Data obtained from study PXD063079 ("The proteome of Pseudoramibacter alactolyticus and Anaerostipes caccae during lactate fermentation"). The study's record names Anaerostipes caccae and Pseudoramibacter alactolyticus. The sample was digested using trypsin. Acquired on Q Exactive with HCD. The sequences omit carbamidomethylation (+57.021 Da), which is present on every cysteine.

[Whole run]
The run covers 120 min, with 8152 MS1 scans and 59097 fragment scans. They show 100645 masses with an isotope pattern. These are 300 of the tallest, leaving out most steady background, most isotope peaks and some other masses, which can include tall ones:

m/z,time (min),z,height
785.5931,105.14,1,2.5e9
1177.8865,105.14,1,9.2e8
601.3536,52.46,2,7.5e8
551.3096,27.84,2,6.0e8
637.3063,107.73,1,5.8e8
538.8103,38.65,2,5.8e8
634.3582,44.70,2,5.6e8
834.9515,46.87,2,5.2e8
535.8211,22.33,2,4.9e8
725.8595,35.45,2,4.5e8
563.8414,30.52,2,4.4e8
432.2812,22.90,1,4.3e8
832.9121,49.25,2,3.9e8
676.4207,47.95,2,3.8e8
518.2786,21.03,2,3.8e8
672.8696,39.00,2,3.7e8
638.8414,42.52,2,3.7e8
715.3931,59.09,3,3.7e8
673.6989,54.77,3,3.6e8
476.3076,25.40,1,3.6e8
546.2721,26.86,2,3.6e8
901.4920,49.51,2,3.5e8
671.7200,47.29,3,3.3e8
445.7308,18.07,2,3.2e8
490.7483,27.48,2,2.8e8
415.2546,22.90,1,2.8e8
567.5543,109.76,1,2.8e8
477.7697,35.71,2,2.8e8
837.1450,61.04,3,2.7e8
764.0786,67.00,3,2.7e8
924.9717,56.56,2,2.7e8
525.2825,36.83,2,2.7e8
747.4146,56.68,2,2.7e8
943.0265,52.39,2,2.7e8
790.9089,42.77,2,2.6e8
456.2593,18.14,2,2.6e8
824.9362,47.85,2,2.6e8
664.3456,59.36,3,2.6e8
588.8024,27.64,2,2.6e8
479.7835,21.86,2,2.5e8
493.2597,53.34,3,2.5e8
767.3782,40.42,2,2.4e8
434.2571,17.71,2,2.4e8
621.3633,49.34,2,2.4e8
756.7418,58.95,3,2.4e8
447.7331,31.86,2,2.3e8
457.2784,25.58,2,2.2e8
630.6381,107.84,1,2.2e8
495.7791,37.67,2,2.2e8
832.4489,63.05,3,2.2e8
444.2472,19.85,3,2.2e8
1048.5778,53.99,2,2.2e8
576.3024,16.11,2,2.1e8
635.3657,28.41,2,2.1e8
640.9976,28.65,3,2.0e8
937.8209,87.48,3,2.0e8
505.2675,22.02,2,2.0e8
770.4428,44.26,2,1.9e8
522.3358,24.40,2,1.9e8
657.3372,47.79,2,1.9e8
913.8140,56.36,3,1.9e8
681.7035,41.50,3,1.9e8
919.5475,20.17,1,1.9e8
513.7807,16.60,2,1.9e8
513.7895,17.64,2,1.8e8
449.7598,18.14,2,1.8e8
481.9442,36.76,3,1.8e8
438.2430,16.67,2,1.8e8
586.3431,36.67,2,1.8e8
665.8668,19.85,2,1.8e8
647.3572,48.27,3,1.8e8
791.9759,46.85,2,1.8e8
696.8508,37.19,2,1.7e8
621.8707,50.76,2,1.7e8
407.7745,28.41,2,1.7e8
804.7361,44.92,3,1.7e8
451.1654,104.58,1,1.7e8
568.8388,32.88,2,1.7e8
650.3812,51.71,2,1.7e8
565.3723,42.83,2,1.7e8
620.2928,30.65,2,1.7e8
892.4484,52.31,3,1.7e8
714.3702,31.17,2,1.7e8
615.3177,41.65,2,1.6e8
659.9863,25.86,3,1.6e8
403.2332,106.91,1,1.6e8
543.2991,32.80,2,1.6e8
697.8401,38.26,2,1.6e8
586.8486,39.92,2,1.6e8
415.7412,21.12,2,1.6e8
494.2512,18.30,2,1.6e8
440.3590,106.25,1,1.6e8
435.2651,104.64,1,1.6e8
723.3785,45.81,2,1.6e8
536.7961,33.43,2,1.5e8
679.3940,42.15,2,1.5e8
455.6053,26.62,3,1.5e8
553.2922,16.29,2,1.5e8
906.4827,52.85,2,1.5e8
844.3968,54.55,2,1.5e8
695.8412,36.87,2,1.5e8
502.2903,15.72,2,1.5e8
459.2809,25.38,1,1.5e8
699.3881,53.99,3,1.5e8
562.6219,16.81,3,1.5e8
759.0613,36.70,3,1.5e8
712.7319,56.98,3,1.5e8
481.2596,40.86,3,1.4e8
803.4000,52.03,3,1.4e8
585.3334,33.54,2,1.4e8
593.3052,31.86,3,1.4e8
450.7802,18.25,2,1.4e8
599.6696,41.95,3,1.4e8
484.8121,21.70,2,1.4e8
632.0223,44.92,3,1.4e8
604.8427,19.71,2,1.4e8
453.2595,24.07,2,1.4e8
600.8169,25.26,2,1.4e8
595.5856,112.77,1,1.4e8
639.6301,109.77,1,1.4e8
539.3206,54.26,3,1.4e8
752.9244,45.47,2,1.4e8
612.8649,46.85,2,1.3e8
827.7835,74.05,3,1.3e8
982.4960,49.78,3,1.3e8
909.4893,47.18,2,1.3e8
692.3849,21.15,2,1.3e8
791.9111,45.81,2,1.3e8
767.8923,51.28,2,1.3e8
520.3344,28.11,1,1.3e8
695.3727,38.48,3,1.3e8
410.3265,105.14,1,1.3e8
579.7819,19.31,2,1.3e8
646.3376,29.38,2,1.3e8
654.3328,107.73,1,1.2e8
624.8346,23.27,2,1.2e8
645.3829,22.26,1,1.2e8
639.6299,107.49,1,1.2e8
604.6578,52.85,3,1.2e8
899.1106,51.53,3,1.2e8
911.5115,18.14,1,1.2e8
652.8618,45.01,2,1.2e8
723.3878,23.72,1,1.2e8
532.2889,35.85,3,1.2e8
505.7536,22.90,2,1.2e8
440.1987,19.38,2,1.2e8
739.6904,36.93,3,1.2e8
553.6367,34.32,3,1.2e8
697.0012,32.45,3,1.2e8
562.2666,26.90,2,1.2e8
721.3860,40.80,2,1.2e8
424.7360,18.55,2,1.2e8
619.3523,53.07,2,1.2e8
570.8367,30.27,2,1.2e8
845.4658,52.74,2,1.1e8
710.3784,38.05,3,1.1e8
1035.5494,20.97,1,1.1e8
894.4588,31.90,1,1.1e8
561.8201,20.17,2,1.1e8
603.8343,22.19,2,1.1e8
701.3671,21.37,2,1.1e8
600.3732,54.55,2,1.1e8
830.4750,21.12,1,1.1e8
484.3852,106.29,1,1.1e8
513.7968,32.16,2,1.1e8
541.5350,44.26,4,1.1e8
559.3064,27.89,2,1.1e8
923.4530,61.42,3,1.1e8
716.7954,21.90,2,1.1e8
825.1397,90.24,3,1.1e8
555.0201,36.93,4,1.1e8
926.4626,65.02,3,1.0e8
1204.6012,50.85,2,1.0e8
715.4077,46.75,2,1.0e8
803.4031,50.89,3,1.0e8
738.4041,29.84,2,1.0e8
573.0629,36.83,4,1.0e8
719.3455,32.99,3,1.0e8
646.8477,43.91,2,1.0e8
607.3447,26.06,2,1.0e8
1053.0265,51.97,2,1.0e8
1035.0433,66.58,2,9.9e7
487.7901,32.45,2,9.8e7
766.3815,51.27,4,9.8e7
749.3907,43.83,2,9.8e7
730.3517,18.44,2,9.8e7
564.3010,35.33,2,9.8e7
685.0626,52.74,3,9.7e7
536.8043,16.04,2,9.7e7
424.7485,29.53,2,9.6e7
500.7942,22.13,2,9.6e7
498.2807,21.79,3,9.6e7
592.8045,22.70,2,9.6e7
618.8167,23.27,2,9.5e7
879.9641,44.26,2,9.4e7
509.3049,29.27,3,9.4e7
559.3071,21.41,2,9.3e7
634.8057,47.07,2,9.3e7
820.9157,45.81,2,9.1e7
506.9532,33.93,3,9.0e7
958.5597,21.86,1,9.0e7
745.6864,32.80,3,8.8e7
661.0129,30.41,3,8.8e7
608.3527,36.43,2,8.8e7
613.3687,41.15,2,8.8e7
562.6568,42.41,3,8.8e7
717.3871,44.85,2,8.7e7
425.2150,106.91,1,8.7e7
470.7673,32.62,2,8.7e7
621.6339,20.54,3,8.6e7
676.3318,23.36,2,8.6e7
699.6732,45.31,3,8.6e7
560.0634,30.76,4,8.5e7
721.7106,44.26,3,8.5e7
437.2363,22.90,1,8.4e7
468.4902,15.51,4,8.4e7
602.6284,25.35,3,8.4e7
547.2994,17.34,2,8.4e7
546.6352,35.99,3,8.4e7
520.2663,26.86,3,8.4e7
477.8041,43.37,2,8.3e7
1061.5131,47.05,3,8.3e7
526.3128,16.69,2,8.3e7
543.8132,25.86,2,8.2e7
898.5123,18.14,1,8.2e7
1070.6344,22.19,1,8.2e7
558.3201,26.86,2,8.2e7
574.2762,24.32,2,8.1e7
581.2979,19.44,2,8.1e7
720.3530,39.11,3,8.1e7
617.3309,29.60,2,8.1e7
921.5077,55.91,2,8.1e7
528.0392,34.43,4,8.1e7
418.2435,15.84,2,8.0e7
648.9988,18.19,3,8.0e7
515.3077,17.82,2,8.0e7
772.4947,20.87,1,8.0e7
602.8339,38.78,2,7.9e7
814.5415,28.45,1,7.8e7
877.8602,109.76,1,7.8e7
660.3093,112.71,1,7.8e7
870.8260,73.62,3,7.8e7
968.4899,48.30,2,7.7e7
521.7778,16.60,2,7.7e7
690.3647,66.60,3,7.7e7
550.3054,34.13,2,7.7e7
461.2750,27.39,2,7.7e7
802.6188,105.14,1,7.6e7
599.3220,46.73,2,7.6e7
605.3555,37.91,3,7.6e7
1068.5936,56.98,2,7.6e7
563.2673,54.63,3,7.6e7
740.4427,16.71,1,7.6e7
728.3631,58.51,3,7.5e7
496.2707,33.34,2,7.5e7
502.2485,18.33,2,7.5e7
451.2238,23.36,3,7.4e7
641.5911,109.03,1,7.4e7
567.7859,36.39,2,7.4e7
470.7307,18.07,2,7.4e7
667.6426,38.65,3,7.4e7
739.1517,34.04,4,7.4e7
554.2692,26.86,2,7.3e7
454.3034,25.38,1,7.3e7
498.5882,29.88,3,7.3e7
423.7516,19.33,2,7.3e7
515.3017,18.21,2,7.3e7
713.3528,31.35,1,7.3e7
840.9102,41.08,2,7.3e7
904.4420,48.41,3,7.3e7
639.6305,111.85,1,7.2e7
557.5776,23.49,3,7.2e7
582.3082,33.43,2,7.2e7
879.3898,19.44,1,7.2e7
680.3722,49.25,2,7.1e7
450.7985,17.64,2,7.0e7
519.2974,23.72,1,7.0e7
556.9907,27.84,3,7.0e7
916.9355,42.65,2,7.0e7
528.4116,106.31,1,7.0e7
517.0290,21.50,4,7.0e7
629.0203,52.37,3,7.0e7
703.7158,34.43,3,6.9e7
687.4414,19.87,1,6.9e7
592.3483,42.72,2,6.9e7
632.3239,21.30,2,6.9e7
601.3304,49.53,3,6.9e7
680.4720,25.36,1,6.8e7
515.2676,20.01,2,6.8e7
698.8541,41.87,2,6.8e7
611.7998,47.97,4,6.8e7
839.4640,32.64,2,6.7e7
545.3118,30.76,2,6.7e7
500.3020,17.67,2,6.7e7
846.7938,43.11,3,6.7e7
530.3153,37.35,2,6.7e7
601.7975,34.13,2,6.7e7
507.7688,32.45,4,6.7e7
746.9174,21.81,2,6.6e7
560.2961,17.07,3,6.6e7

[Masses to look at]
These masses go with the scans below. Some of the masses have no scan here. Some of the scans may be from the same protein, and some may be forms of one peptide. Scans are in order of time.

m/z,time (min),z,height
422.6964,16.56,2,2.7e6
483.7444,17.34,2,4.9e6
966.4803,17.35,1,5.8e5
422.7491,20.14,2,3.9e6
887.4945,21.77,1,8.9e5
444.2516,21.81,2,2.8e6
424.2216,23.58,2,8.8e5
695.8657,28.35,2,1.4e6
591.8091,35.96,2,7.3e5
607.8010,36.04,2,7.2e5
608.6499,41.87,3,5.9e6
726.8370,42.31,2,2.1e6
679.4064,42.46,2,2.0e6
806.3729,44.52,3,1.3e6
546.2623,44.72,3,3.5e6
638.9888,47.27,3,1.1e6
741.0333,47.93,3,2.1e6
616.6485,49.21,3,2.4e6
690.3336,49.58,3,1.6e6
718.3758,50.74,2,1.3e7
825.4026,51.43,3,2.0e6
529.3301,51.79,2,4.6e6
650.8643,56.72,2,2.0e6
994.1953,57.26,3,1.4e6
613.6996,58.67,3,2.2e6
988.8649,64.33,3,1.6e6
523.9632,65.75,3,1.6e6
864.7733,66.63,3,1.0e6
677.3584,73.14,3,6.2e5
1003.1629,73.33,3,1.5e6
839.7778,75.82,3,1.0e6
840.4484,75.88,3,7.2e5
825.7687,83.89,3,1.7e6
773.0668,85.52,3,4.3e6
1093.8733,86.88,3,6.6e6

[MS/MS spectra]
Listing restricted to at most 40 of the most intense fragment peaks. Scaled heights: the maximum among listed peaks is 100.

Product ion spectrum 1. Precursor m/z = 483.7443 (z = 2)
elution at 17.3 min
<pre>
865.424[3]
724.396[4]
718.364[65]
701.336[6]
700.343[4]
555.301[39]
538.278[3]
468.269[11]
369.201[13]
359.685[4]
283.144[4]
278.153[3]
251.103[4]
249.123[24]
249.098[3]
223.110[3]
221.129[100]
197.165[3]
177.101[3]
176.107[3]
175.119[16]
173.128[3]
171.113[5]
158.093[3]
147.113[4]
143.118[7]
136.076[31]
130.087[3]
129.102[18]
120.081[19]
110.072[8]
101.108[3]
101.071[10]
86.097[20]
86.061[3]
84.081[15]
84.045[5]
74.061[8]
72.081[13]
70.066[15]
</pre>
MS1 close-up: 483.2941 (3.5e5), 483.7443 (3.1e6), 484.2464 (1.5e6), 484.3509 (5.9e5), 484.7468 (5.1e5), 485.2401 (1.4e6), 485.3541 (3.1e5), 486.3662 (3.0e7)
ID: TFYSVGHR [0.99]
Source protein: Quinolinate synthase (nadA, B0MAU6, Anaerostipes caccae)
Annotation: 72.081 imm. V, 74.061 a1, 110.072 imm. H, 120.081 imm. F, 136.076 imm. Y, 158.093 y1-NH3, 175.119 y1, 221.129 a2, 223.110 internal YS-CO, 249.123 b2, 251.103 internal YS, 278.153 y5(2+), 359.685 y6(2+), 369.201 y3, 468.269 y4, 538.278 y5-NH3, 555.301 y5, 701.336 y6-NH3, 718.364 y6, 865.424 y7

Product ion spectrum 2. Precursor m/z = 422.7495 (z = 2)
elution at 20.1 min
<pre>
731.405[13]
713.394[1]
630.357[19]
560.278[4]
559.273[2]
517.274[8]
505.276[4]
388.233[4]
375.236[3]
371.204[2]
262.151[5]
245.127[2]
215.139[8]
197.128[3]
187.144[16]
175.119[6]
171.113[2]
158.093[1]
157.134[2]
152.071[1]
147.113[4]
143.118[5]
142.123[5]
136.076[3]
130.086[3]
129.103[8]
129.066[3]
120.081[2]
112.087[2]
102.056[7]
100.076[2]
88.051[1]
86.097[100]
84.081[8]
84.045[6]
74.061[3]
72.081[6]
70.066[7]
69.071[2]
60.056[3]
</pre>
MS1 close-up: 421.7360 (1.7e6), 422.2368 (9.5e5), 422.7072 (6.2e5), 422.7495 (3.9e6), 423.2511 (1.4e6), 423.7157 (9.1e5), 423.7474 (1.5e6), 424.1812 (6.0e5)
ID: ITLENVR [0.99]
Source protein: Quinolinate synthase (nadA, B0MAU6, Anaerostipes caccae)
Annotation: 72.081 imm. V, 74.061 imm. T, 84.045 imm. E-H2O, 86.097 imm. L/I, 102.056 imm. E, 112.087 imm. R-NH3, 158.093 y1-NH3, 175.119 y1, 187.144 a2, 197.128 b2-H2O, 215.139 b2, 371.204 y3-NH3, 388.233 y3, 517.274 y4, 630.357 y5, 713.394 y6-H2O, 731.405 y6

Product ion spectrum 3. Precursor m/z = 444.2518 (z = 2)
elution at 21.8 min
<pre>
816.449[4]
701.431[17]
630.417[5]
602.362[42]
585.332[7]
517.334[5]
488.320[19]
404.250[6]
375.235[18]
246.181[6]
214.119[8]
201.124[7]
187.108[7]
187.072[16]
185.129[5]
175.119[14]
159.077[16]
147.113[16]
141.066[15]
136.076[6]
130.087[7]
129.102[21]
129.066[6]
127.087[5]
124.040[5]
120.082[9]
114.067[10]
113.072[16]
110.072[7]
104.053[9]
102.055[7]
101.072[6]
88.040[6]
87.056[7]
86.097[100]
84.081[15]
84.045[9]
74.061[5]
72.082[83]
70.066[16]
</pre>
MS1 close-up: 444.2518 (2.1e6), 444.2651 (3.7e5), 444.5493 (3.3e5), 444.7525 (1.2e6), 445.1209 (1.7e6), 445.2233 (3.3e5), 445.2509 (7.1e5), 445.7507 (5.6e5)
ID: ADVNLSIR [0.99]
Source protein: Aspartyl/glutamyl-tRNA(Asn/Gln) amidotransferase subunit B (gatB, B0MG88, Anaerostipes caccae)
Annotation: 72.082 imm. V, 86.097 imm. L/I, 87.056 imm. N, 88.040 imm. D, 159.077 a2, 175.119 y1, 187.072 b2, 201.124 internal LS, 214.119 internal VN, 375.235 y3, 488.320 y4, 585.332 y5-NH3, 602.362 y5, 701.431 y6

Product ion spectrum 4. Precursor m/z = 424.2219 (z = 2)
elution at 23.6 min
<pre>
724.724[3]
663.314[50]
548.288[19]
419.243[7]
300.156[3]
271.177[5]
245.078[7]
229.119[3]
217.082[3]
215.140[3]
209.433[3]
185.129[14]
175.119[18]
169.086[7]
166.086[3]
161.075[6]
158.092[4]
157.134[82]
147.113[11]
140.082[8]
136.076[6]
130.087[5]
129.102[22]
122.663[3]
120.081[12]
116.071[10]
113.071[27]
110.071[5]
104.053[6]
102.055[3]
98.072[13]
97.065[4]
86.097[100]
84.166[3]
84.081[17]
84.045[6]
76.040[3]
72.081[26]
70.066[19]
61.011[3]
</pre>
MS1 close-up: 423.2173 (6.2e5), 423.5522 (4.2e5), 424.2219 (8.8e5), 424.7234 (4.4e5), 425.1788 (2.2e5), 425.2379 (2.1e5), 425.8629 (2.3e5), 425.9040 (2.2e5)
ID: ALDEMLR [0.95]
Source protein: Quinolinate synthase (nadA, B0MAU6, Anaerostipes caccae)
Annotation: 84.045 imm. E-H2O, 86.097 imm. L/I, 102.055 imm. E, 104.053 imm. M, 157.134 a2, 158.092 y1-NH3, 175.119 y1, 185.129 b2, 217.082 internal DE-CO, 229.119 internal LD, 245.078 internal DE, 271.177 y2-NH3, 300.156 b3, 419.243 y3, 548.288 y4, 663.314 y5

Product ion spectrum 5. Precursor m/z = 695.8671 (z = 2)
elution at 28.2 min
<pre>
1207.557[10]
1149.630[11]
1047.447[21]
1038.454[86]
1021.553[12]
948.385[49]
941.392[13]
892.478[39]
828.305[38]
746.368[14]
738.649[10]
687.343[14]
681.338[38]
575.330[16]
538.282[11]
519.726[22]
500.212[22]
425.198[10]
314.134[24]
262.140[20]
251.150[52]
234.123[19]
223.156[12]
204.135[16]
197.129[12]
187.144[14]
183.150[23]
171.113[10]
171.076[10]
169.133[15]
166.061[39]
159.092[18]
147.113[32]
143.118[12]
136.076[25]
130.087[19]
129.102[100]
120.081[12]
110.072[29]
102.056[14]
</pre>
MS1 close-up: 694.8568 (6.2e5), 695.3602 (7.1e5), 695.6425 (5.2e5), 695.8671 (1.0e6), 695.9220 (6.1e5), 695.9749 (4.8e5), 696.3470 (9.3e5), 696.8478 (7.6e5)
ID: unknown

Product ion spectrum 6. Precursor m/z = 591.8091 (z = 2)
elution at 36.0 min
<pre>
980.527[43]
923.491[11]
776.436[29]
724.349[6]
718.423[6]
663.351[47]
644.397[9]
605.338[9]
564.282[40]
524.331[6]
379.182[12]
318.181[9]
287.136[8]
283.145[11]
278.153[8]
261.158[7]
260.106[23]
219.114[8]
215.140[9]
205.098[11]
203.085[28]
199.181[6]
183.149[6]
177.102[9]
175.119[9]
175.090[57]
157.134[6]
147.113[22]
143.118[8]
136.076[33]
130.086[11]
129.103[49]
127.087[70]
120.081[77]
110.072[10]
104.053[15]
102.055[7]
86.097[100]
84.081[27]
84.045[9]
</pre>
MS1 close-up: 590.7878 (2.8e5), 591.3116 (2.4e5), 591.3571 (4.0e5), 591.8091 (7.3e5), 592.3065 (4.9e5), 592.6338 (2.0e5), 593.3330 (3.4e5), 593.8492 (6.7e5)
ID: AMGFLVGQTMK [0.90]
Source protein: Aspartyl/glutamyl-tRNA(Asn/Gln) amidotransferase subunit B (gatB, B0MG88, Anaerostipes caccae)
Annotation: 84.045 imm. Q-NH3, 84.081 imm. K-NH3, 86.097 imm. L/I, 104.053 imm. M, 120.081 imm. F, 129.103 y1-H2O, 130.086 y1-NH3, 147.113 y1, 175.090 a2, 177.102 internal GF-CO, 203.085 b2, 205.098 internal GF, 260.106 b3, 278.153 y2, 287.136 internal GQT, 318.181 internal GFL, 564.282 y5, 663.351 y6, 776.436 y7, 980.527 y9

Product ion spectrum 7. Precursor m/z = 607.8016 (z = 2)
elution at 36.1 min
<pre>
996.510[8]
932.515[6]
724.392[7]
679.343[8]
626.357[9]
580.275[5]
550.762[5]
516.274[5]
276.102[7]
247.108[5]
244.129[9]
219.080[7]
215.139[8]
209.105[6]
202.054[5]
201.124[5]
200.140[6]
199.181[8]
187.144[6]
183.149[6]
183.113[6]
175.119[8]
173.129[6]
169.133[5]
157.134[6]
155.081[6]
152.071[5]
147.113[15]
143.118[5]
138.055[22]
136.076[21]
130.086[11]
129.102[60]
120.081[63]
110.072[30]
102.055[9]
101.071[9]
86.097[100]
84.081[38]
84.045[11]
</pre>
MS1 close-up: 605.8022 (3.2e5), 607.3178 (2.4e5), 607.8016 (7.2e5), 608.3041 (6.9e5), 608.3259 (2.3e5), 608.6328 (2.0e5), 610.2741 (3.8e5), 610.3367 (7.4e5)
ID: AM[Oxidation]GFLVGQTM[Oxidation]K [0.99]
Source protein: Aspartyl/glutamyl-tRNA(Asn/Gln) amidotransferase subunit B (gatB, B0MG88, Anaerostipes caccae)
Annotation: 84.045 imm. Q-NH3, 84.081 imm. K-NH3, 86.097 imm. L/I, 101.071 imm. Q, 120.081 imm. F, 129.102 y1-H2O, 130.086 y1-NH3, 147.113 y1, 155.081 b2-CH4SO, 219.080 b2, 276.102 b3, 516.274 y5-CH4SO, 580.275 y5, 679.343 y6, 932.515 y9-CH4SO, 996.510 y9

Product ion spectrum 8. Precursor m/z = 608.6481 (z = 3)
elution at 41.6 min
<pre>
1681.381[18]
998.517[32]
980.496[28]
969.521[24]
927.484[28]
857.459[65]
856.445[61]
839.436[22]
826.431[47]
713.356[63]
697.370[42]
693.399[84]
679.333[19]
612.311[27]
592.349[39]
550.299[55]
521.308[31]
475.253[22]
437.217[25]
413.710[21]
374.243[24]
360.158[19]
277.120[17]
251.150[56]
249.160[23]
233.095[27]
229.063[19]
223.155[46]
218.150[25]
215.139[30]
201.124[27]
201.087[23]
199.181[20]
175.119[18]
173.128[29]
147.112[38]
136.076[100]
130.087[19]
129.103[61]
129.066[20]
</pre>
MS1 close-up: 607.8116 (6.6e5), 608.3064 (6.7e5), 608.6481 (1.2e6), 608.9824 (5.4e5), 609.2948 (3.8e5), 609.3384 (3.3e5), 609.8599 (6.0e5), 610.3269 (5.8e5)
ID: HLADIFEATITHGAEAK [0.99]
Source protein: Aspartyl/glutamyl-tRNA(Asn/Gln) amidotransferase subunit B (gatB, B0MG88, Anaerostipes caccae)
Annotation: 129.066 internal GA, 129.103 y1-H2O, 130.087 y1-NH3, 147.112 y1, 201.087 internal EA, 201.124 y2-NH3, 215.139 internal TI, 218.150 y2, 223.155 a2, 251.150 b2, 277.120 internal FE, 413.710 b7(2+), 437.217 b4, 475.253 y5, 550.299 b5, 612.311 y6, 697.370 b6, 713.356 y7, 826.431 y8, 927.484 y9, 980.496 b9-H2O, 998.517 y10

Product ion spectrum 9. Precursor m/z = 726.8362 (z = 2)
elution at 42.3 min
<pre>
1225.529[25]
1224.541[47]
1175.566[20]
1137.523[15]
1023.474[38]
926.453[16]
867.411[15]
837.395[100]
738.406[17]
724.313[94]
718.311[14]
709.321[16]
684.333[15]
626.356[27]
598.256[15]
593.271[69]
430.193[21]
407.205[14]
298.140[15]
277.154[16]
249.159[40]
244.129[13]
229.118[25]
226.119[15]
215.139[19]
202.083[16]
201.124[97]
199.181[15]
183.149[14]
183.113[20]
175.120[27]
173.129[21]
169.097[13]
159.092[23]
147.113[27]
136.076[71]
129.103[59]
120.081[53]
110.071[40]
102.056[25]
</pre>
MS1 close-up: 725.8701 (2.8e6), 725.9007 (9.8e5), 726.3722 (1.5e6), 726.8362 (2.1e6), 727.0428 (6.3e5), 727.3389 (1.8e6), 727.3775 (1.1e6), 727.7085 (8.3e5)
ID: EVSNWLMGETMR [0.99]
Source protein: Aspartyl/glutamyl-tRNA(Asn/Gln) amidotransferase subunit B (gatB, B0MG88, Anaerostipes caccae)
Annotation: 102.056 a1, 159.092 imm. W, 175.120 y1, 201.124 a2, 202.083 internal SN, 229.118 b2, 298.140 b3-H2O, 407.205 y3, 430.193 b4, 593.271 y5, 598.256 b5-H2O, 718.311 precursor-NH3(2+), 724.313 y6, 837.395 y7, 1023.474 y8, 1137.523 y9, 1224.541 y10

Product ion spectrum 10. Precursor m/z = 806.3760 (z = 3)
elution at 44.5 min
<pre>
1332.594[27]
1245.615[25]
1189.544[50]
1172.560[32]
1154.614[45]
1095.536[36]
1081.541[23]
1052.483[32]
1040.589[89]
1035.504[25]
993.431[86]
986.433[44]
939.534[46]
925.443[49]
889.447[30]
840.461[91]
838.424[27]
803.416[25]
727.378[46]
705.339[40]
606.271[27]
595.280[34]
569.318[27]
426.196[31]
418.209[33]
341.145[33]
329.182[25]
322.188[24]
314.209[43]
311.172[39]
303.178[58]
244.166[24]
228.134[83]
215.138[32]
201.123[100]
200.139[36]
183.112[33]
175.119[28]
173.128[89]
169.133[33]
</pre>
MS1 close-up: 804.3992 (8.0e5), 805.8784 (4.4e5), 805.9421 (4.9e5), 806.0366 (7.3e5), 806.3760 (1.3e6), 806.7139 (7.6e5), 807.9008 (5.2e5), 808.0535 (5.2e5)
ID: TVIMPDQLADCPMAHM[Oxidation]VDLDK isolated at M+1 [0.50]; or TVIMPDQLADCPM[Oxidation]AHMVDLDK isolated at M+1 [0.30]
The peaks do not settle the modification site.
Source protein: Quinolinate synthase (nadA, B0MAU6, Anaerostipes caccae), if the peptide is right
Annotation, taking the likeliest candidate: 173.128 a2, 183.112 b2-H2O, 201.123 b2, 314.209 b3, 341.145 internal PDQ, 986.433 y17(2+), 1172.560 y10, 1332.594 y11

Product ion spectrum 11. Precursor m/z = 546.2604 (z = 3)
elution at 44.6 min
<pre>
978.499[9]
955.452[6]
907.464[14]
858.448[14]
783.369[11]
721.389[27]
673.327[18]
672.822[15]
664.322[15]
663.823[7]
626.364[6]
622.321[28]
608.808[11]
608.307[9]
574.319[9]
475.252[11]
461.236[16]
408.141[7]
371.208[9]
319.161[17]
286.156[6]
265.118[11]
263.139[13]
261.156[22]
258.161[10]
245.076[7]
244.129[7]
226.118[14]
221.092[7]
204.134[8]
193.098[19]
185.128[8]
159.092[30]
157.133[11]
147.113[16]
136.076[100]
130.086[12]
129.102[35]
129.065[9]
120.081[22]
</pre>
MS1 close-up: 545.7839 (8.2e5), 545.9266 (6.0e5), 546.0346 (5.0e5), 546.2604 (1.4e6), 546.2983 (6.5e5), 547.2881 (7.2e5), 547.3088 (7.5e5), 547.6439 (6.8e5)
ID: AGYEDLEHFIAENK isolated at M+1 [0.99]
Source protein: M18 family aminopeptidase (ANACAC_01157, B0MC66, Anaerostipes caccae)
Annotation: 120.081 imm. F, 129.065 b2, 129.102 y1-H2O, 130.086 y1-NH3, 136.076 imm. Y, 147.113 y1, 157.133 internal IA-CO, 185.128 internal IA, 193.098 internal GY-CO, 221.092 internal GY, 244.129 y2-NH3, 245.076 internal ED, 261.156 y2, 408.141 internal YED, 461.236 y4, 574.319 y5, 608.307 y10(2+), 608.808 y10(2+) 13C, 663.823 y11-H2O(2+), 664.322 y11-H2O(2+) 13C, 672.822 y11(2+), 673.327 y11(2+) 13C, 721.389 y6, 858.448 y7

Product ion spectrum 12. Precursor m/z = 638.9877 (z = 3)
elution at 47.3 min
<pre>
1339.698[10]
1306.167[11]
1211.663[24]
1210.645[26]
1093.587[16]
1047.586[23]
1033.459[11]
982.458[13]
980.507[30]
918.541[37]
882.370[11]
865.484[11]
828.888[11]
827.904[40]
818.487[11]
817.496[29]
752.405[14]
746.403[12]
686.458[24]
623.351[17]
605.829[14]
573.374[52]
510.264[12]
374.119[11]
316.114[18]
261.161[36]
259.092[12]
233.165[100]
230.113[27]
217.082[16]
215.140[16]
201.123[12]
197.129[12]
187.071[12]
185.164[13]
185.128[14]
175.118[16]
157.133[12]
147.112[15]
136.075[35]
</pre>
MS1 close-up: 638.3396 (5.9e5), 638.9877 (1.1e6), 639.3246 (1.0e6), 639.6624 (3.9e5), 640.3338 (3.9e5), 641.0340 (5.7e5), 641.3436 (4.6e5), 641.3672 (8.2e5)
ID: FLADEEYETMIGQLKK [0.99]
Source protein: HIT domain-containing protein (ANACAC_02890, B0MHC8, Anaerostipes caccae)
Annotation: 136.075 imm. Y, 147.112 y1, 157.133 internal LA-CO, 185.128 internal LA, 187.071 internal AD, 233.165 a2, 259.092 internal EE, 261.161 b2, 316.114 internal ADE, 374.119 internal DEE, 573.374 y5, 605.829 y10(2+), 686.458 y6, 817.496 y7, 827.904 y14(2+), 918.541 y8, 1047.586 y9, 1210.645 y10, 1339.698 y11

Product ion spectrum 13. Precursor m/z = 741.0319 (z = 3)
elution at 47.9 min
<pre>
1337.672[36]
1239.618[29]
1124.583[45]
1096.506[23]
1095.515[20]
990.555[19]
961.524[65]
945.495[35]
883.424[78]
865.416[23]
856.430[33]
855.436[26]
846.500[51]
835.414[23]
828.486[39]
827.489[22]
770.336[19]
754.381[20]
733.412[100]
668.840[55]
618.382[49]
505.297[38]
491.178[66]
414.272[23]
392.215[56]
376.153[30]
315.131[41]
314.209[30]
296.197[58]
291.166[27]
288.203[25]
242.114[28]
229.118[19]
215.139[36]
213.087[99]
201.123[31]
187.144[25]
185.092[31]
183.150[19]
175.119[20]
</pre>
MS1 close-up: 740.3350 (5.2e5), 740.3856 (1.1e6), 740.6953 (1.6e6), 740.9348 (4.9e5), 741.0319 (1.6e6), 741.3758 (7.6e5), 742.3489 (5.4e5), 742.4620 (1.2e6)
ID: YKEEYGLPDYDIDIITGSK isolated at M+2 [0.99]
Source protein: Aspartyl/glutamyl-tRNA(Asn/Gln) amidotransferase subunit B (gatB, B0MG88, Anaerostipes caccae)
Annotation: 185.092 internal PD-CO, 187.144 internal IT-CO, 201.123 internal DI-CO, 213.087 internal PD, 215.139 internal IT, 229.118 internal DI, 291.166 y3, 376.153 internal PDY, 392.215 y4, 491.178 internal PDYD, 505.297 y5, 618.382 y6, 668.840 y12(2+), 733.412 y7, 770.336 b6, 828.486 y8-H2O, 835.414 y15(2+), 846.500 y8, 865.416 b7-H2O, 883.424 b7, 961.524 y9, 1095.515 b9, 1124.583 y10, 1239.618 y11

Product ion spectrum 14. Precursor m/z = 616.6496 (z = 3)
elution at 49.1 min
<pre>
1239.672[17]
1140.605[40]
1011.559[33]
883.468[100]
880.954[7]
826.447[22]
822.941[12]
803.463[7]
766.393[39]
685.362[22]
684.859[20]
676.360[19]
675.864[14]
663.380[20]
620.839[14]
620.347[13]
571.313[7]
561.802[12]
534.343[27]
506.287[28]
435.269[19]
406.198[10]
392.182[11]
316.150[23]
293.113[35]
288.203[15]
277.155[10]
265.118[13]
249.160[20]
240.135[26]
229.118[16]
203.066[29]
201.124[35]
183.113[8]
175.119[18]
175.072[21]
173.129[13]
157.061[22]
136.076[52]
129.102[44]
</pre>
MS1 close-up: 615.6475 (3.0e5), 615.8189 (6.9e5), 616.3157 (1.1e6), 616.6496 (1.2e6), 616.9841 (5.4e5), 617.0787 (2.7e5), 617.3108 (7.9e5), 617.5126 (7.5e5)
ID: SDLYEVEKGYEVFLR isolated at M+1 [0.99]
Source protein: M18 family aminopeptidase (ANACAC_01157, B0MC66, Anaerostipes caccae)
Annotation: 136.076 imm. Y, 175.072 a2, 175.119 y1, 201.124 internal DL-CO, 203.066 b2, 229.118 internal DL, 249.160 internal LY-CO, 265.118 internal YE-CO, 277.155 internal LY, 288.203 y2, 293.113 internal YE, 316.150 b3, 392.182 internal DLY, 406.198 internal LYE, 435.269 y3, 506.287 y8(2+), 534.343 y4, 561.802 y9-H2O(2+), 620.347 y10(2+), 663.380 y5, 675.864 y11-H2O(2+), 676.360 y11-H2O(2+) 13C, 684.859 y11(2+), 685.362 y11(2+) 13C, 766.393 y12(2+), 822.941 y13(2+), 826.447 y6, 883.468 y7, 1011.559 y8, 1140.605 y9, 1239.672 y10

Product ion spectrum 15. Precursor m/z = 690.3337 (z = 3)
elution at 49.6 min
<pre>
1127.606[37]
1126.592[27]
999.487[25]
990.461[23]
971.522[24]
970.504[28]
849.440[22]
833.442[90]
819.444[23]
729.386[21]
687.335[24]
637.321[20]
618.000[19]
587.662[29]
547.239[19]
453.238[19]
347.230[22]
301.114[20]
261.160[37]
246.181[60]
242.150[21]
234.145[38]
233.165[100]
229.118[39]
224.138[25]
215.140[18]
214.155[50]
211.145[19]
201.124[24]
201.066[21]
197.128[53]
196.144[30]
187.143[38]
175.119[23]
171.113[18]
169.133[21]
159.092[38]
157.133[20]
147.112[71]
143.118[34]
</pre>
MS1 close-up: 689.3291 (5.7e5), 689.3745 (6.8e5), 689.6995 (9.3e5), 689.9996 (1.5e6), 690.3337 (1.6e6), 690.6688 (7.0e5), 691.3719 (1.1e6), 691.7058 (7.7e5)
ID: not identified

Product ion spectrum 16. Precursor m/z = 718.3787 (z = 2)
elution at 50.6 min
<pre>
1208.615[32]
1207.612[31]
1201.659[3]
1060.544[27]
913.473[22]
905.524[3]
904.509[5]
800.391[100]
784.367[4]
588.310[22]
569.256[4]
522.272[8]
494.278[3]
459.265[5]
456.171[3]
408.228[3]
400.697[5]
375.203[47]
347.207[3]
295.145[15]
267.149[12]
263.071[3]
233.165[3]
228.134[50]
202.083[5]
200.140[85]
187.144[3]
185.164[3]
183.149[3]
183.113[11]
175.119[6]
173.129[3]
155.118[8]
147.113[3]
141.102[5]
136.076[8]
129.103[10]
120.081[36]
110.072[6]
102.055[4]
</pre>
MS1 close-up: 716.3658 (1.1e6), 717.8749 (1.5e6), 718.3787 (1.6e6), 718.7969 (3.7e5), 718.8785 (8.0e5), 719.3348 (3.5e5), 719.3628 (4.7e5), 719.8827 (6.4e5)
ID: NIFFIPDENLGR isolated at M+1 [0.99]
Source protein: Quinolinate synthase (nadA, B0MAU6, Anaerostipes caccae)
Annotation: 102.055 imm. E, 120.081 imm. F, 175.119 y1, 200.140 a2, 228.134 b2, 267.149 internal FF-CO, 295.145 internal FF, 347.207 a3, 375.203 b3, 400.697 y7(2+), 408.228 internal IFF, 456.171 internal PDEN, 459.265 y4, 494.278 a4, 522.272 b4, 569.256 internal PDENL, 588.310 y5, 800.391 y7, 913.473 y8, 1060.544 y9, 1207.612 y10, 1208.615 y10 13C

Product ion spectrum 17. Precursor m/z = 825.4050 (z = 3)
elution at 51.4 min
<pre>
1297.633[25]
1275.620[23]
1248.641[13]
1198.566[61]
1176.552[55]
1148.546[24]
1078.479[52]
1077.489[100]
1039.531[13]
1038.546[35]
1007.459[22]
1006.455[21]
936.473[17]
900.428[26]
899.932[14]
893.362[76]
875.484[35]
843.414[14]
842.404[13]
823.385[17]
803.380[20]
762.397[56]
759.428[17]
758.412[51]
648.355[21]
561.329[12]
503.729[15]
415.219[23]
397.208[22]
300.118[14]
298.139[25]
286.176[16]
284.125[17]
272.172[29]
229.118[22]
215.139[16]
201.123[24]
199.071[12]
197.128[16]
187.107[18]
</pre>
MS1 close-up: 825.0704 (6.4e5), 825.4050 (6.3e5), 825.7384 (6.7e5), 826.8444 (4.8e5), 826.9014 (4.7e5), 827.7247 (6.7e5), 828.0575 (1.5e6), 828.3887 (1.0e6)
ID: VRDEYDDLAVVCYINSTAEIK isolated at M+1 [0.99]
Source protein: Quinolinate synthase (nadA, B0MAU6, Anaerostipes caccae)
Annotation: 201.123 internal DL-CO, 229.118 internal DL, 415.219 internal TAEI, 503.729 b8(2+), 561.329 y5, 648.355 y6, 762.397 y7, 875.484 y8, 893.362 b7, 1006.455 b8, 1007.459 b17(2+), 1038.546 y9, 1077.489 b9, 1176.552 b10, 1198.566 y10, 1275.620 b11, 1297.633 y11

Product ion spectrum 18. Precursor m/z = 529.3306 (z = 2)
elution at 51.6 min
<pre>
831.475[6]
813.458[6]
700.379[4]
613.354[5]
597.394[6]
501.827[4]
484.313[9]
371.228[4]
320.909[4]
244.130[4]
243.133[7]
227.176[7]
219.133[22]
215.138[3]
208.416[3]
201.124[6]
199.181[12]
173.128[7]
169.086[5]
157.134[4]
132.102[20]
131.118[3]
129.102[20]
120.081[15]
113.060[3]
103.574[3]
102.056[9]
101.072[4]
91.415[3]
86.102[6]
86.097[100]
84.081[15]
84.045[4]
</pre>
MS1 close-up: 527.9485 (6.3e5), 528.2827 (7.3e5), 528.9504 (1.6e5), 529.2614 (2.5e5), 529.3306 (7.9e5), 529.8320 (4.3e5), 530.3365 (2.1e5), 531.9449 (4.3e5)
ID: ILKEILESL [0.99]
Source protein: Aspartyl/glutamyl-tRNA(Asn/Gln) amidotransferase subunit B (gatB, B0MG88, Anaerostipes caccae)
Annotation: 84.045 imm. E-H2O, 84.081 imm. K-NH3, 86.097 imm. L/I, 102.056 imm. E, 132.102 y1, 199.181 a2, 201.124 y2-H2O, 215.138 internal EI-CO, 219.133 y2, 227.176 b2, 243.133 internal EI, 371.228 internal LKE, 484.313 b4, 597.394 b5, 831.475 y7

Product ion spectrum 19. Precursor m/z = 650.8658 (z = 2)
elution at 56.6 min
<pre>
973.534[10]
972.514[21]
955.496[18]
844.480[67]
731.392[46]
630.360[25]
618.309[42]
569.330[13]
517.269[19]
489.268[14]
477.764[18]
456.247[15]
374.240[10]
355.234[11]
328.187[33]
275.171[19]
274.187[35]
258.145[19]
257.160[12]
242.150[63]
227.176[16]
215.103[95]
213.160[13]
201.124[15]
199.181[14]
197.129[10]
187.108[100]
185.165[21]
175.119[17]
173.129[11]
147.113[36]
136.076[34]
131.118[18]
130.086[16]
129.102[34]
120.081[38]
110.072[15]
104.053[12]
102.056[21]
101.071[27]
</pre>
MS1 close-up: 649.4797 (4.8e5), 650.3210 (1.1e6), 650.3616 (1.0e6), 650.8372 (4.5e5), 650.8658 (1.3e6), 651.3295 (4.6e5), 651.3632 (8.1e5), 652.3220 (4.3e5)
ID: DVLQLIEDVQK isolated at M+1 [0.99]
Source protein: UDP-N-acetylenolpyruvoylglucosamine reductase (murB, B0MAQ9, Anaerostipes caccae)
Annotation: 101.071 imm. Q, 102.056 imm. E, 129.102 y1-H2O, 130.086 y1-NH3, 147.113 y1, 185.165 internal VL-CO, 187.108 a2, 199.181 internal LI-CO, 213.160 internal VL, 215.103 b2, 227.176 internal LI, 242.150 internal LQ, 257.160 y2-H2O, 258.145 y2-NH3, 275.171 y2, 328.187 b3, 355.234 internal LQL, 374.240 y3, 456.247 b4, 477.764 y8-H2O(2+), 489.268 y4, 569.330 b5, 618.309 y5, 731.392 y6, 844.480 y7

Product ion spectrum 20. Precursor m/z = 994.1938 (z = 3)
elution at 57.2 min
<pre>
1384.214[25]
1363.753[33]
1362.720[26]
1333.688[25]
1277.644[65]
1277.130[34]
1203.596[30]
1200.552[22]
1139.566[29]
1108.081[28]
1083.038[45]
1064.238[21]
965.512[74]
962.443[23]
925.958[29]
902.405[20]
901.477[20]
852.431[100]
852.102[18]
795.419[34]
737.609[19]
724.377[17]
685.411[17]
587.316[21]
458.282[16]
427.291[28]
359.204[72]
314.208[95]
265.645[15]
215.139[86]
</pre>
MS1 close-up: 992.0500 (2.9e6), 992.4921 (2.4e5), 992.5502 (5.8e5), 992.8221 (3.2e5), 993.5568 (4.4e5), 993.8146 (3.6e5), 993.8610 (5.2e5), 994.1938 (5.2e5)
ID: TIVLFQIGEKPM[Oxidation]EDGLNILGAHIDSPR isolated at M+1 [0.90]; or TIVLFQIGEKP[Oxidation]MEDGLNILGAHIDSPR isolated at M+1 [0.10]
The peaks do not settle the modification site.
Source protein: M18 family aminopeptidase (ANACAC_01157, B0MC66, Anaerostipes caccae)
Annotation, taking the likeliest candidate: 215.139 b2, 314.208 b3, 359.204 y3, 427.291 b4, 587.316 y5, 724.377 y6, 795.419 y7, 852.431 y8, 925.958 y17(2+), 965.512 y9, 1083.038 y20(2+), 1139.566 y21(2+), 1203.596 y22(2+), 1277.130 y23(2+), 1333.688 y24(2+)

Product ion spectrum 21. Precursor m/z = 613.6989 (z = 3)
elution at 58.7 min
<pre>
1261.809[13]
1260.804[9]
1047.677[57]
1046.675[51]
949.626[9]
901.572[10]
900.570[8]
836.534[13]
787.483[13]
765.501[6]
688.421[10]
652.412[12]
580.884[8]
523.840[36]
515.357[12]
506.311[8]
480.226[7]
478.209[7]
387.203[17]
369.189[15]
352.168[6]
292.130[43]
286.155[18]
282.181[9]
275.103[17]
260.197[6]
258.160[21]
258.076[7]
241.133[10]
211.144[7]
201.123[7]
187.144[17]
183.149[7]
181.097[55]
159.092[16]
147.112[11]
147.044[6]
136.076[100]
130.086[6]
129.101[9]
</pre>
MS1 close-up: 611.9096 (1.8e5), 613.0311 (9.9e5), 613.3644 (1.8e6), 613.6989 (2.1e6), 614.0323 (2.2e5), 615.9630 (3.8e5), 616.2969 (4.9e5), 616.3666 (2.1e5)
ID: YQWVTLPLALHGVVIK isolated at M+2 [0.99]
Source protein: M18 family aminopeptidase (ANACAC_01157, B0MC66, Anaerostipes caccae)
Annotation: 129.101 y1-H2O, 130.086 y1-NH3, 136.076 imm. Y, 147.112 y1, 159.092 imm. W, 183.149 internal LP-CO, 201.123 internal VT, 211.144 internal LP, 258.160 internal WV-CO, 260.197 y2, 275.103 b2-NH3, 282.181 internal PLA, 286.155 internal WV, 292.130 b2, 387.203 internal WVT, 478.209 b3, 515.357 y5, 523.840 y10(2+), 652.412 y6, 765.501 y7, 836.534 y8, 949.626 y9, 1046.675 y10, 1047.677 y10 13C, 1260.804 y12, 1261.809 y12 13C

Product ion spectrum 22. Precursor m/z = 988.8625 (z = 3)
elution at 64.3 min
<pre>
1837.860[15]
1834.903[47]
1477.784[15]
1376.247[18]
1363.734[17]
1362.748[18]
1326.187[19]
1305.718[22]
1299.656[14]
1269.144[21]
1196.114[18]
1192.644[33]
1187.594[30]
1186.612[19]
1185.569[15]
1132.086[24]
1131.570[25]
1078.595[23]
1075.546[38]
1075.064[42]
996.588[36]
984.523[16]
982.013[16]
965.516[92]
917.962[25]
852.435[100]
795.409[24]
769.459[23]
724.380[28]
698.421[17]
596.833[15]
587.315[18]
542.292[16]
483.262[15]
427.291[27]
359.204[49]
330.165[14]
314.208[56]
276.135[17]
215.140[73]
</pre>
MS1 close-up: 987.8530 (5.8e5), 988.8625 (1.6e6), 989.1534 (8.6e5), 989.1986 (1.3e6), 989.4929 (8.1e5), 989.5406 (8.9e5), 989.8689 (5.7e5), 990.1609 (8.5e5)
ID: TIVLFQIGEKPMEDGLNILGAHIDSPR isolated at M+1 [0.95]
Source protein: M18 family aminopeptidase (ANACAC_01157, B0MC66, Anaerostipes caccae)
Annotation: 215.140 b2, 276.135 internal FQ, 314.208 b3, 359.204 y3, 427.291 b4, 483.262 y9(2+), 587.315 y5, 596.833 y11(2+), 724.380 y6, 795.409 y7, 852.435 y8, 917.962 y17(2+), 965.516 y9, 982.013 y18(2+), 1078.595 y10, 1131.570 y21(2+), 1186.612 y22-H2O(2+), 1192.644 y11, 1269.144 y23(2+), 1305.718 y12, 1362.748 y13, 1477.784 y14, 1834.903 y17

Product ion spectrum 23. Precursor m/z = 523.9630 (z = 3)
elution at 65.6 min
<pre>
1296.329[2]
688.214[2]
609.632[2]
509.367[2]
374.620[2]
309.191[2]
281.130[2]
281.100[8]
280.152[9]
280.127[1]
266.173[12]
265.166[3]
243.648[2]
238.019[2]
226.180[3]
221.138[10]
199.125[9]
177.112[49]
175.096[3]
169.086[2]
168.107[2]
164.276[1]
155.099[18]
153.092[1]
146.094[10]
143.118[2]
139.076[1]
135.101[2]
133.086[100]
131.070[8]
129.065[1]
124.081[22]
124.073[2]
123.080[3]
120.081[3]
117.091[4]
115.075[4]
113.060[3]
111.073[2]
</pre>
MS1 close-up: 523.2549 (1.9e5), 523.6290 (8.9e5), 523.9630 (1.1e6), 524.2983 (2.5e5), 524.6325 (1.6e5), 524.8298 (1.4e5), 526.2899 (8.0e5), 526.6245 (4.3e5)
ID: unknown

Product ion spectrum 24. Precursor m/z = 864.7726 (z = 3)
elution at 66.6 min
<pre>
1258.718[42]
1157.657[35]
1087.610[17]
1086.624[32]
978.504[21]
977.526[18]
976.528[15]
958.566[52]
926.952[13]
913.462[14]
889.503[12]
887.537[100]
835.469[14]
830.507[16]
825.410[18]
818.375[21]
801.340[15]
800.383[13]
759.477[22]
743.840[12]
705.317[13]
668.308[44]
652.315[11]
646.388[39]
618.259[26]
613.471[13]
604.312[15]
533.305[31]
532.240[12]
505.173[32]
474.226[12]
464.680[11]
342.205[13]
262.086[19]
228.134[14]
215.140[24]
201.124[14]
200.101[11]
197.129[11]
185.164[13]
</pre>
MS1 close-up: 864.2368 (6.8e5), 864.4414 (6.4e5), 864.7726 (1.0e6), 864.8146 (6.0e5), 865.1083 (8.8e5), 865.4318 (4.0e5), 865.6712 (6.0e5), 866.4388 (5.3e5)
ID: NM[Oxidation]NEITVN[Deamidated]GTEITAQAGALLSSIAR isolated at M+1 [0.90]
Source protein: UDP-N-acetylenolpyruvoylglucosamine reductase (murB, B0MAQ9, Anaerostipes caccae)
Annotation: 197.129 internal IT-H2O, 200.101 internal AQ, 201.124 internal TV, 215.140 internal IT, 262.086 b2, 505.173 b4, 533.305 y5, 618.259 b5, 646.388 y6, 759.477 y7, 801.340 b7-NH3, 818.375 b7, 830.507 y8, 887.537 y9, 958.566 y10, 1086.624 y11, 1157.657 y12, 1258.718 y13

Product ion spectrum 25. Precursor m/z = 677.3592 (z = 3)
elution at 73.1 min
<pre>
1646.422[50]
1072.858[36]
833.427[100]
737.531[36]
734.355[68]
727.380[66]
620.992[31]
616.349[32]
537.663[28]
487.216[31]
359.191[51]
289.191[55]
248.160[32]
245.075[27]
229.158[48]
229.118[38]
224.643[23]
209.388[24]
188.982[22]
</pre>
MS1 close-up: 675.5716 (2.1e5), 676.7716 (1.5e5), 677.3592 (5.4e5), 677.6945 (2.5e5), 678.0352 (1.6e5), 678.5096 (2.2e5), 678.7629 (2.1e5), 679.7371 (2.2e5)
ID: LPISMGQIDQIVDEIETK isolated at M+1 [0.60]
Source protein: Transcriptional repressor NrdR (nrdR, B0MDM4, Anaerostipes caccae), if the peptide is right
Annotation: 248.160 y2, 359.191 y3-H2O, 727.380 b7, 734.355 y6, 833.427 y7

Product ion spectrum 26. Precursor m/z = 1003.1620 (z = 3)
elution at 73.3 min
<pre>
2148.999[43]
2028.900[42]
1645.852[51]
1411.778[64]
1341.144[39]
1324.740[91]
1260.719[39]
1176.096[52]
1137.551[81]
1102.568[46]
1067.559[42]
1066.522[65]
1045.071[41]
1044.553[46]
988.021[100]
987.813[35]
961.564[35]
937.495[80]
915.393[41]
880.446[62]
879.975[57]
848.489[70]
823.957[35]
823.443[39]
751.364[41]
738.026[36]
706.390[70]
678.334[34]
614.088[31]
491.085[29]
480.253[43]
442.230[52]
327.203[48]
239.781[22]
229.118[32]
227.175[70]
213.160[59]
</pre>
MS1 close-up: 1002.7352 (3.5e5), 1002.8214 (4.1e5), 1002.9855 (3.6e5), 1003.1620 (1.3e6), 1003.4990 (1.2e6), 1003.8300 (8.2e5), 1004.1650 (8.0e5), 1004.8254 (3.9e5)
ID: LVNDSEM[Oxidation]DLTDLSFSPEHLAALISM[Oxidation]VK [0.99]
Source protein: Aspartyl/glutamyl-tRNA(Asn/Gln) amidotransferase subunit B (gatB, B0MG88, Anaerostipes caccae)
Annotation: 213.160 b2, 227.175 internal LI, 229.118 internal DL, 327.203 b3, 442.230 b4, 480.253 y4, 706.390 y13(2+), 823.443 y15(2+), 848.489 y8, 879.975 y16(2+), 937.495 y17(2+), 961.564 y9, 988.021 y18(2+), 1044.553 y19(2+), 1324.740 y12, 1341.144 y24(2+), 1411.778 y13, 1645.852 y15, 2028.900 b18-H2O

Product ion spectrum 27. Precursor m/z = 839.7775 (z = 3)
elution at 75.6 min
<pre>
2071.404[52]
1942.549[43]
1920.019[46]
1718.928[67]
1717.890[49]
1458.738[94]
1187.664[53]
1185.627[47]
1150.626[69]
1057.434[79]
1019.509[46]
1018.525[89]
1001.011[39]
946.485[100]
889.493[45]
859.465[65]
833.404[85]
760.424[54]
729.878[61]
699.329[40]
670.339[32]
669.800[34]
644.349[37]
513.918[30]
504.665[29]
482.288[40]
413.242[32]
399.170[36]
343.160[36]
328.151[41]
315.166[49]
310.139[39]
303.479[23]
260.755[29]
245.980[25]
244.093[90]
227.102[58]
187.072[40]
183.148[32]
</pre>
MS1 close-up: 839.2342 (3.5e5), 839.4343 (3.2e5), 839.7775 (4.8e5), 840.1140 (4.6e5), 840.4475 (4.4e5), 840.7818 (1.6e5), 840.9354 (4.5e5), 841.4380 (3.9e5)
ID: IGGEAELYIIPETIEEVQWTVK [0.90]
Source protein: UDP-N-acetylenolpyruvoylglucosamine reductase (murB, B0MAQ9, Anaerostipes caccae)
Annotation: 244.093 internal GGE, 310.139 internal PET-H2O, 328.151 internal PET, 644.349 y5-NH3, 670.339 b7, 729.878 y12(2+), 760.424 y6, 833.404 b8, 889.493 y7, 946.485 b9, 1018.525 y8, 1458.738 y12

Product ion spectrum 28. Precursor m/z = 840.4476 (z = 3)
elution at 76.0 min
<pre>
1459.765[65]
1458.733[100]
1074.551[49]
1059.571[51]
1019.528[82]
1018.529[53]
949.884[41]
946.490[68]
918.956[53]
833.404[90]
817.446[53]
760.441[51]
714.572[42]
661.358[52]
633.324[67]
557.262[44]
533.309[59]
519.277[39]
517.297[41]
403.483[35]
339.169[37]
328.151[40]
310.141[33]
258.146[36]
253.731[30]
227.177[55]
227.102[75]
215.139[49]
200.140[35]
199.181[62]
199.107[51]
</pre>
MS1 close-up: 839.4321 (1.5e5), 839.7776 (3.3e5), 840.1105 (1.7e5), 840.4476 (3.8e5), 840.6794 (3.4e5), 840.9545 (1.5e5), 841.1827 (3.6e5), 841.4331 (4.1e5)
ID: IGGEAELYIIPETIEEVQWTVK isolated at M+2 [0.90]
Source protein: UDP-N-acetylenolpyruvoylglucosamine reductase (murB, B0MAQ9, Anaerostipes caccae)
Annotation: 200.140 a3, 310.141 internal PET-H2O, 328.151 internal PET, 339.169 b4-H2O, 533.309 y4, 557.262 b6, 661.358 y5, 760.441 y6, 833.404 b8, 946.490 b9, 1018.529 y8, 1019.528 y8 13C, 1059.571 b10, 1458.733 y12

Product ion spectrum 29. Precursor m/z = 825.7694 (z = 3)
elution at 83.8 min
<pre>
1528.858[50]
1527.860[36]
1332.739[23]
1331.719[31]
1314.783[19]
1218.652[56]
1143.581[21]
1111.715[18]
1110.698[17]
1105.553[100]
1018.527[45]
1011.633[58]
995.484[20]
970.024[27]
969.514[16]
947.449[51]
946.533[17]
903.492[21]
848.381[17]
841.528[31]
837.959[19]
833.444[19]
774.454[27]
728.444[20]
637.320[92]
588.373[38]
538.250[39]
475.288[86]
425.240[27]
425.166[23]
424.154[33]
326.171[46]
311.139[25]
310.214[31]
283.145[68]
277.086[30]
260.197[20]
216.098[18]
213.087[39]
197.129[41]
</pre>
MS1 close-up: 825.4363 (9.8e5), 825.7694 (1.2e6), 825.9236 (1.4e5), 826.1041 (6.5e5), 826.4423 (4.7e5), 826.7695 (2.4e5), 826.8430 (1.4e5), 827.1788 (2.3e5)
ID: YFPDPDLVPVIISDEWISQIK isolated at M+1 [0.99]
Source protein: Aspartyl/glutamyl-tRNA(Asn/Gln) amidotransferase subunit B (gatB, B0MG88, Anaerostipes caccae)
Annotation: 197.129 internal VP, 213.087 internal PD, 216.098 internal SQ, 260.197 y2, 283.145 a2, 310.214 internal LVP, 311.139 b2, 326.171 internal PDL, 425.166 internal PDPD, 425.240 internal PDLV, 475.288 y4, 538.250 internal PDPDL, 588.373 y5, 637.320 internal PDPDLV, 774.454 y6, 848.381 b7, 903.492 y7, 947.449 b8, 1018.527 y8, 1105.553 y9, 1143.581 b10, 1218.652 y10, 1331.719 y11, 1527.860 y13, 1528.858 y13 13C

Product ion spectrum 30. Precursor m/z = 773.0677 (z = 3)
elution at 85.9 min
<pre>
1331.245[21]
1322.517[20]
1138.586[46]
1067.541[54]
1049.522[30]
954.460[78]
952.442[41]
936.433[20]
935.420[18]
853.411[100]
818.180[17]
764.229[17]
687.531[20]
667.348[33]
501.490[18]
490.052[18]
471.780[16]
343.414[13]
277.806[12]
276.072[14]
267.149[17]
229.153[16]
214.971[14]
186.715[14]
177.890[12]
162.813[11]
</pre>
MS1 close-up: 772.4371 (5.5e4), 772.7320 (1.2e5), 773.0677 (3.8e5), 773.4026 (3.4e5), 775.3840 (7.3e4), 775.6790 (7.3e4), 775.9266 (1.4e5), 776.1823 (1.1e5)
ID: FFENTLAEIIALTGEYSELR isolated at M+1 [0.90]
Source protein: M18 family aminopeptidase (ANACAC_01157, B0MC66, Anaerostipes caccae)
Annotation: 267.149 a2, 667.348 y5, 853.411 y7, 935.420 b8-NH3, 936.433 y8-H2O, 952.442 b8, 954.460 y8, 1049.522 y9-H2O, 1067.541 y9, 1138.586 y10

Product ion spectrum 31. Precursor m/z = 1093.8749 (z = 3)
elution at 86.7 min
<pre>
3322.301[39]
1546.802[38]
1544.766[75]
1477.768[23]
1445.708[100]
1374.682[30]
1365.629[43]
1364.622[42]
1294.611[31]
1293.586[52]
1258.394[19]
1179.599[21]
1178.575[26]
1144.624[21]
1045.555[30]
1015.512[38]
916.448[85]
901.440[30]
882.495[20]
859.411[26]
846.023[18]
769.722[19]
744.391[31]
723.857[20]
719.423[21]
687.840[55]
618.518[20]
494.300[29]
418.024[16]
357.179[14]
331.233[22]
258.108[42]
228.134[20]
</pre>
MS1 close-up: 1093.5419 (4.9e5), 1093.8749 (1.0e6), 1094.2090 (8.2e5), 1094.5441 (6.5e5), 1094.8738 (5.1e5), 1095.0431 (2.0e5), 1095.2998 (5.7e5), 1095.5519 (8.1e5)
ID: NAVLLAHYYVDDAVQEIADYVGDSYYLAK isolated at M+1 [0.99]
Source protein: Quinolinate synthase (nadA, B0MAU6, Anaerostipes caccae)
Annotation: 228.134 internal VQ, 258.108 internal QE, 331.233 y3, 357.179 internal VQE, 494.300 y4, 687.840 b12(2+), 719.423 b7, 744.391 y6, 859.411 y7, 882.495 b8, 901.440 b16(2+), 916.448 y8, 1015.512 y9, 1045.555 b9, 1144.624 b10, 1178.575 y10, 1293.586 y11, 1364.622 y12, 1365.629 y12 13C, 1374.682 b12, 1445.708 b13, 1544.766 b14

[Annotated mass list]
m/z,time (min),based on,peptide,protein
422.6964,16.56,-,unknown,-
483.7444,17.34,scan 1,TFYSVGHR,nadA
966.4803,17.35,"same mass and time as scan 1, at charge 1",TFYSVGHR,nadA
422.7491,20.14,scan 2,ITLENVR,nadA
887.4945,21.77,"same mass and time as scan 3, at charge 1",ADVNLSIR,gatB
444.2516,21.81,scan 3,ADVNLSIR,gatB
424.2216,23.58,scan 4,ALDEMLR,nadA
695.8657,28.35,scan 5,unknown,-
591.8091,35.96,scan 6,AMGFLVGQTMK,gatB
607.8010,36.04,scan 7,AM[Oxidation]GFLVGQTM[Oxidation]K,gatB
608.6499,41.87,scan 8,HLADIFEATITHGAEAK,gatB
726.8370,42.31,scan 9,EVSNWLMGETMR,gatB
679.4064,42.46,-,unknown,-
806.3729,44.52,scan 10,TVIMPDQLADCPMAHM[Oxidation]VDLDK isolated at M+1 (uncertain),"nadA, if the peptide is right"
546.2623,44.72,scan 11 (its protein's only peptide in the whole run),AGYEDLEHFIAENK isolated at M+1,M18 family aminopeptidase (B0MC66) (rests on one peptide)
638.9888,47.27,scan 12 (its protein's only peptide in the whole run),FLADEEYETMIGQLKK,HIT domain-containing protein (B0MHC8) (rests on one peptide)
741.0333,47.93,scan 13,YKEEYGLPDYDIDIITGSK isolated at M+2,gatB
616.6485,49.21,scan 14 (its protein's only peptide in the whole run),SDLYEVEKGYEVFLR isolated at M+1,M18 family aminopeptidase (B0MC66) (rests on one peptide)
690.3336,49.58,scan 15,unknown,-
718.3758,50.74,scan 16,NIFFIPDENLGR isolated at M+1,nadA
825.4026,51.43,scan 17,VRDEYDDLAVVCYINSTAEIK isolated at M+1,nadA
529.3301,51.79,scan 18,ILKEILESL,gatB
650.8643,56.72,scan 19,DVLQLIEDVQK isolated at M+1,murB
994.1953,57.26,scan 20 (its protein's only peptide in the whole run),TIVLFQIGEKPM[Oxidation]EDGLNILGAHIDSPR isolated at M+1 (site uncertain),M18 family aminopeptidase (B0MC66) (rests on one peptide)
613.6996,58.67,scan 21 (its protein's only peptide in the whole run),YQWVTLPLALHGVVIK isolated at M+2,M18 family aminopeptidase (B0MC66) (rests on one peptide)
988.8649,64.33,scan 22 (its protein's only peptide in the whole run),TIVLFQIGEKPMEDGLNILGAHIDSPR isolated at M+1,M18 family aminopeptidase (B0MC66) (rests on one peptide)
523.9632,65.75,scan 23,unknown,-
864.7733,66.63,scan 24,NM[Oxidation]NEITVN[Deamidated]GTEITAQAGALLSSIAR isolated at M+1,murB
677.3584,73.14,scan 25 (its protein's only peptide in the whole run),LPISMGQIDQIVDEIETK isolated at M+1 (uncertain),"nrdR, if the peptide is right (rests on one peptide)"
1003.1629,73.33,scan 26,LVNDSEM[Oxidation]DLTDLSFSPEHLAALISM[Oxidation]VK,gatB
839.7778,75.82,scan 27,IGGEAELYIIPETIEEVQWTVK,murB
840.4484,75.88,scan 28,IGGEAELYIIPETIEEVQWTVK isolated at M+2,murB
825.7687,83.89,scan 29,YFPDPDLVPVIISDEWISQIK isolated at M+1,gatB
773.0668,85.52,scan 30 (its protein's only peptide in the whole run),FFENTLAEIIALTGEYSELR isolated at M+1,M18 family aminopeptidase (B0MC66) (rests on one peptide)
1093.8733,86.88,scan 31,NAVLLAHYYVDDAVQEIADYVGDSYYLAK isolated at M+1,nadA

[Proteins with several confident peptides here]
- Scans 1, 2, 4, 16, 17 and 31: 6 peptides of Quinolinate synthase (nadA, B0MAU6, Anaerostipes caccae). These scans cover residues 16-44, 98-118, 141-152, 248-255, 264-270 and 293-299 of its 302 residues. Scan 10 may belong here too.
- Scans 3, 6, 7, 8, 9, 13, 18, 26 and 29: 8 peptides of Aspartyl/glutamyl-tRNA(Asn/Gln) amidotransferase subunit B (gatB, B0MG88, Anaerostipes caccae). These scans cover residues 195-202, 273-293, 307-381, 447-457 and 471-479 of its 479 residues.
- Scans 11, 14, 20, 21, 22 and 30: 5 peptides of M18 family aminopeptidase (ANACAC_01157, B0MC66, Anaerostipes caccae). These scans cover residues 49-62, 78-104, 132-147, 302-321 and 443-457 of its 459 residues.
- Scans 19, 24, 27 and 28: 3 peptides of UDP-N-acetylenolpyruvoylglucosamine reductase (murB, B0MAQ9, Anaerostipes caccae). These scans cover residues 31-52, 87-111 and 272-282 of its 302 residues.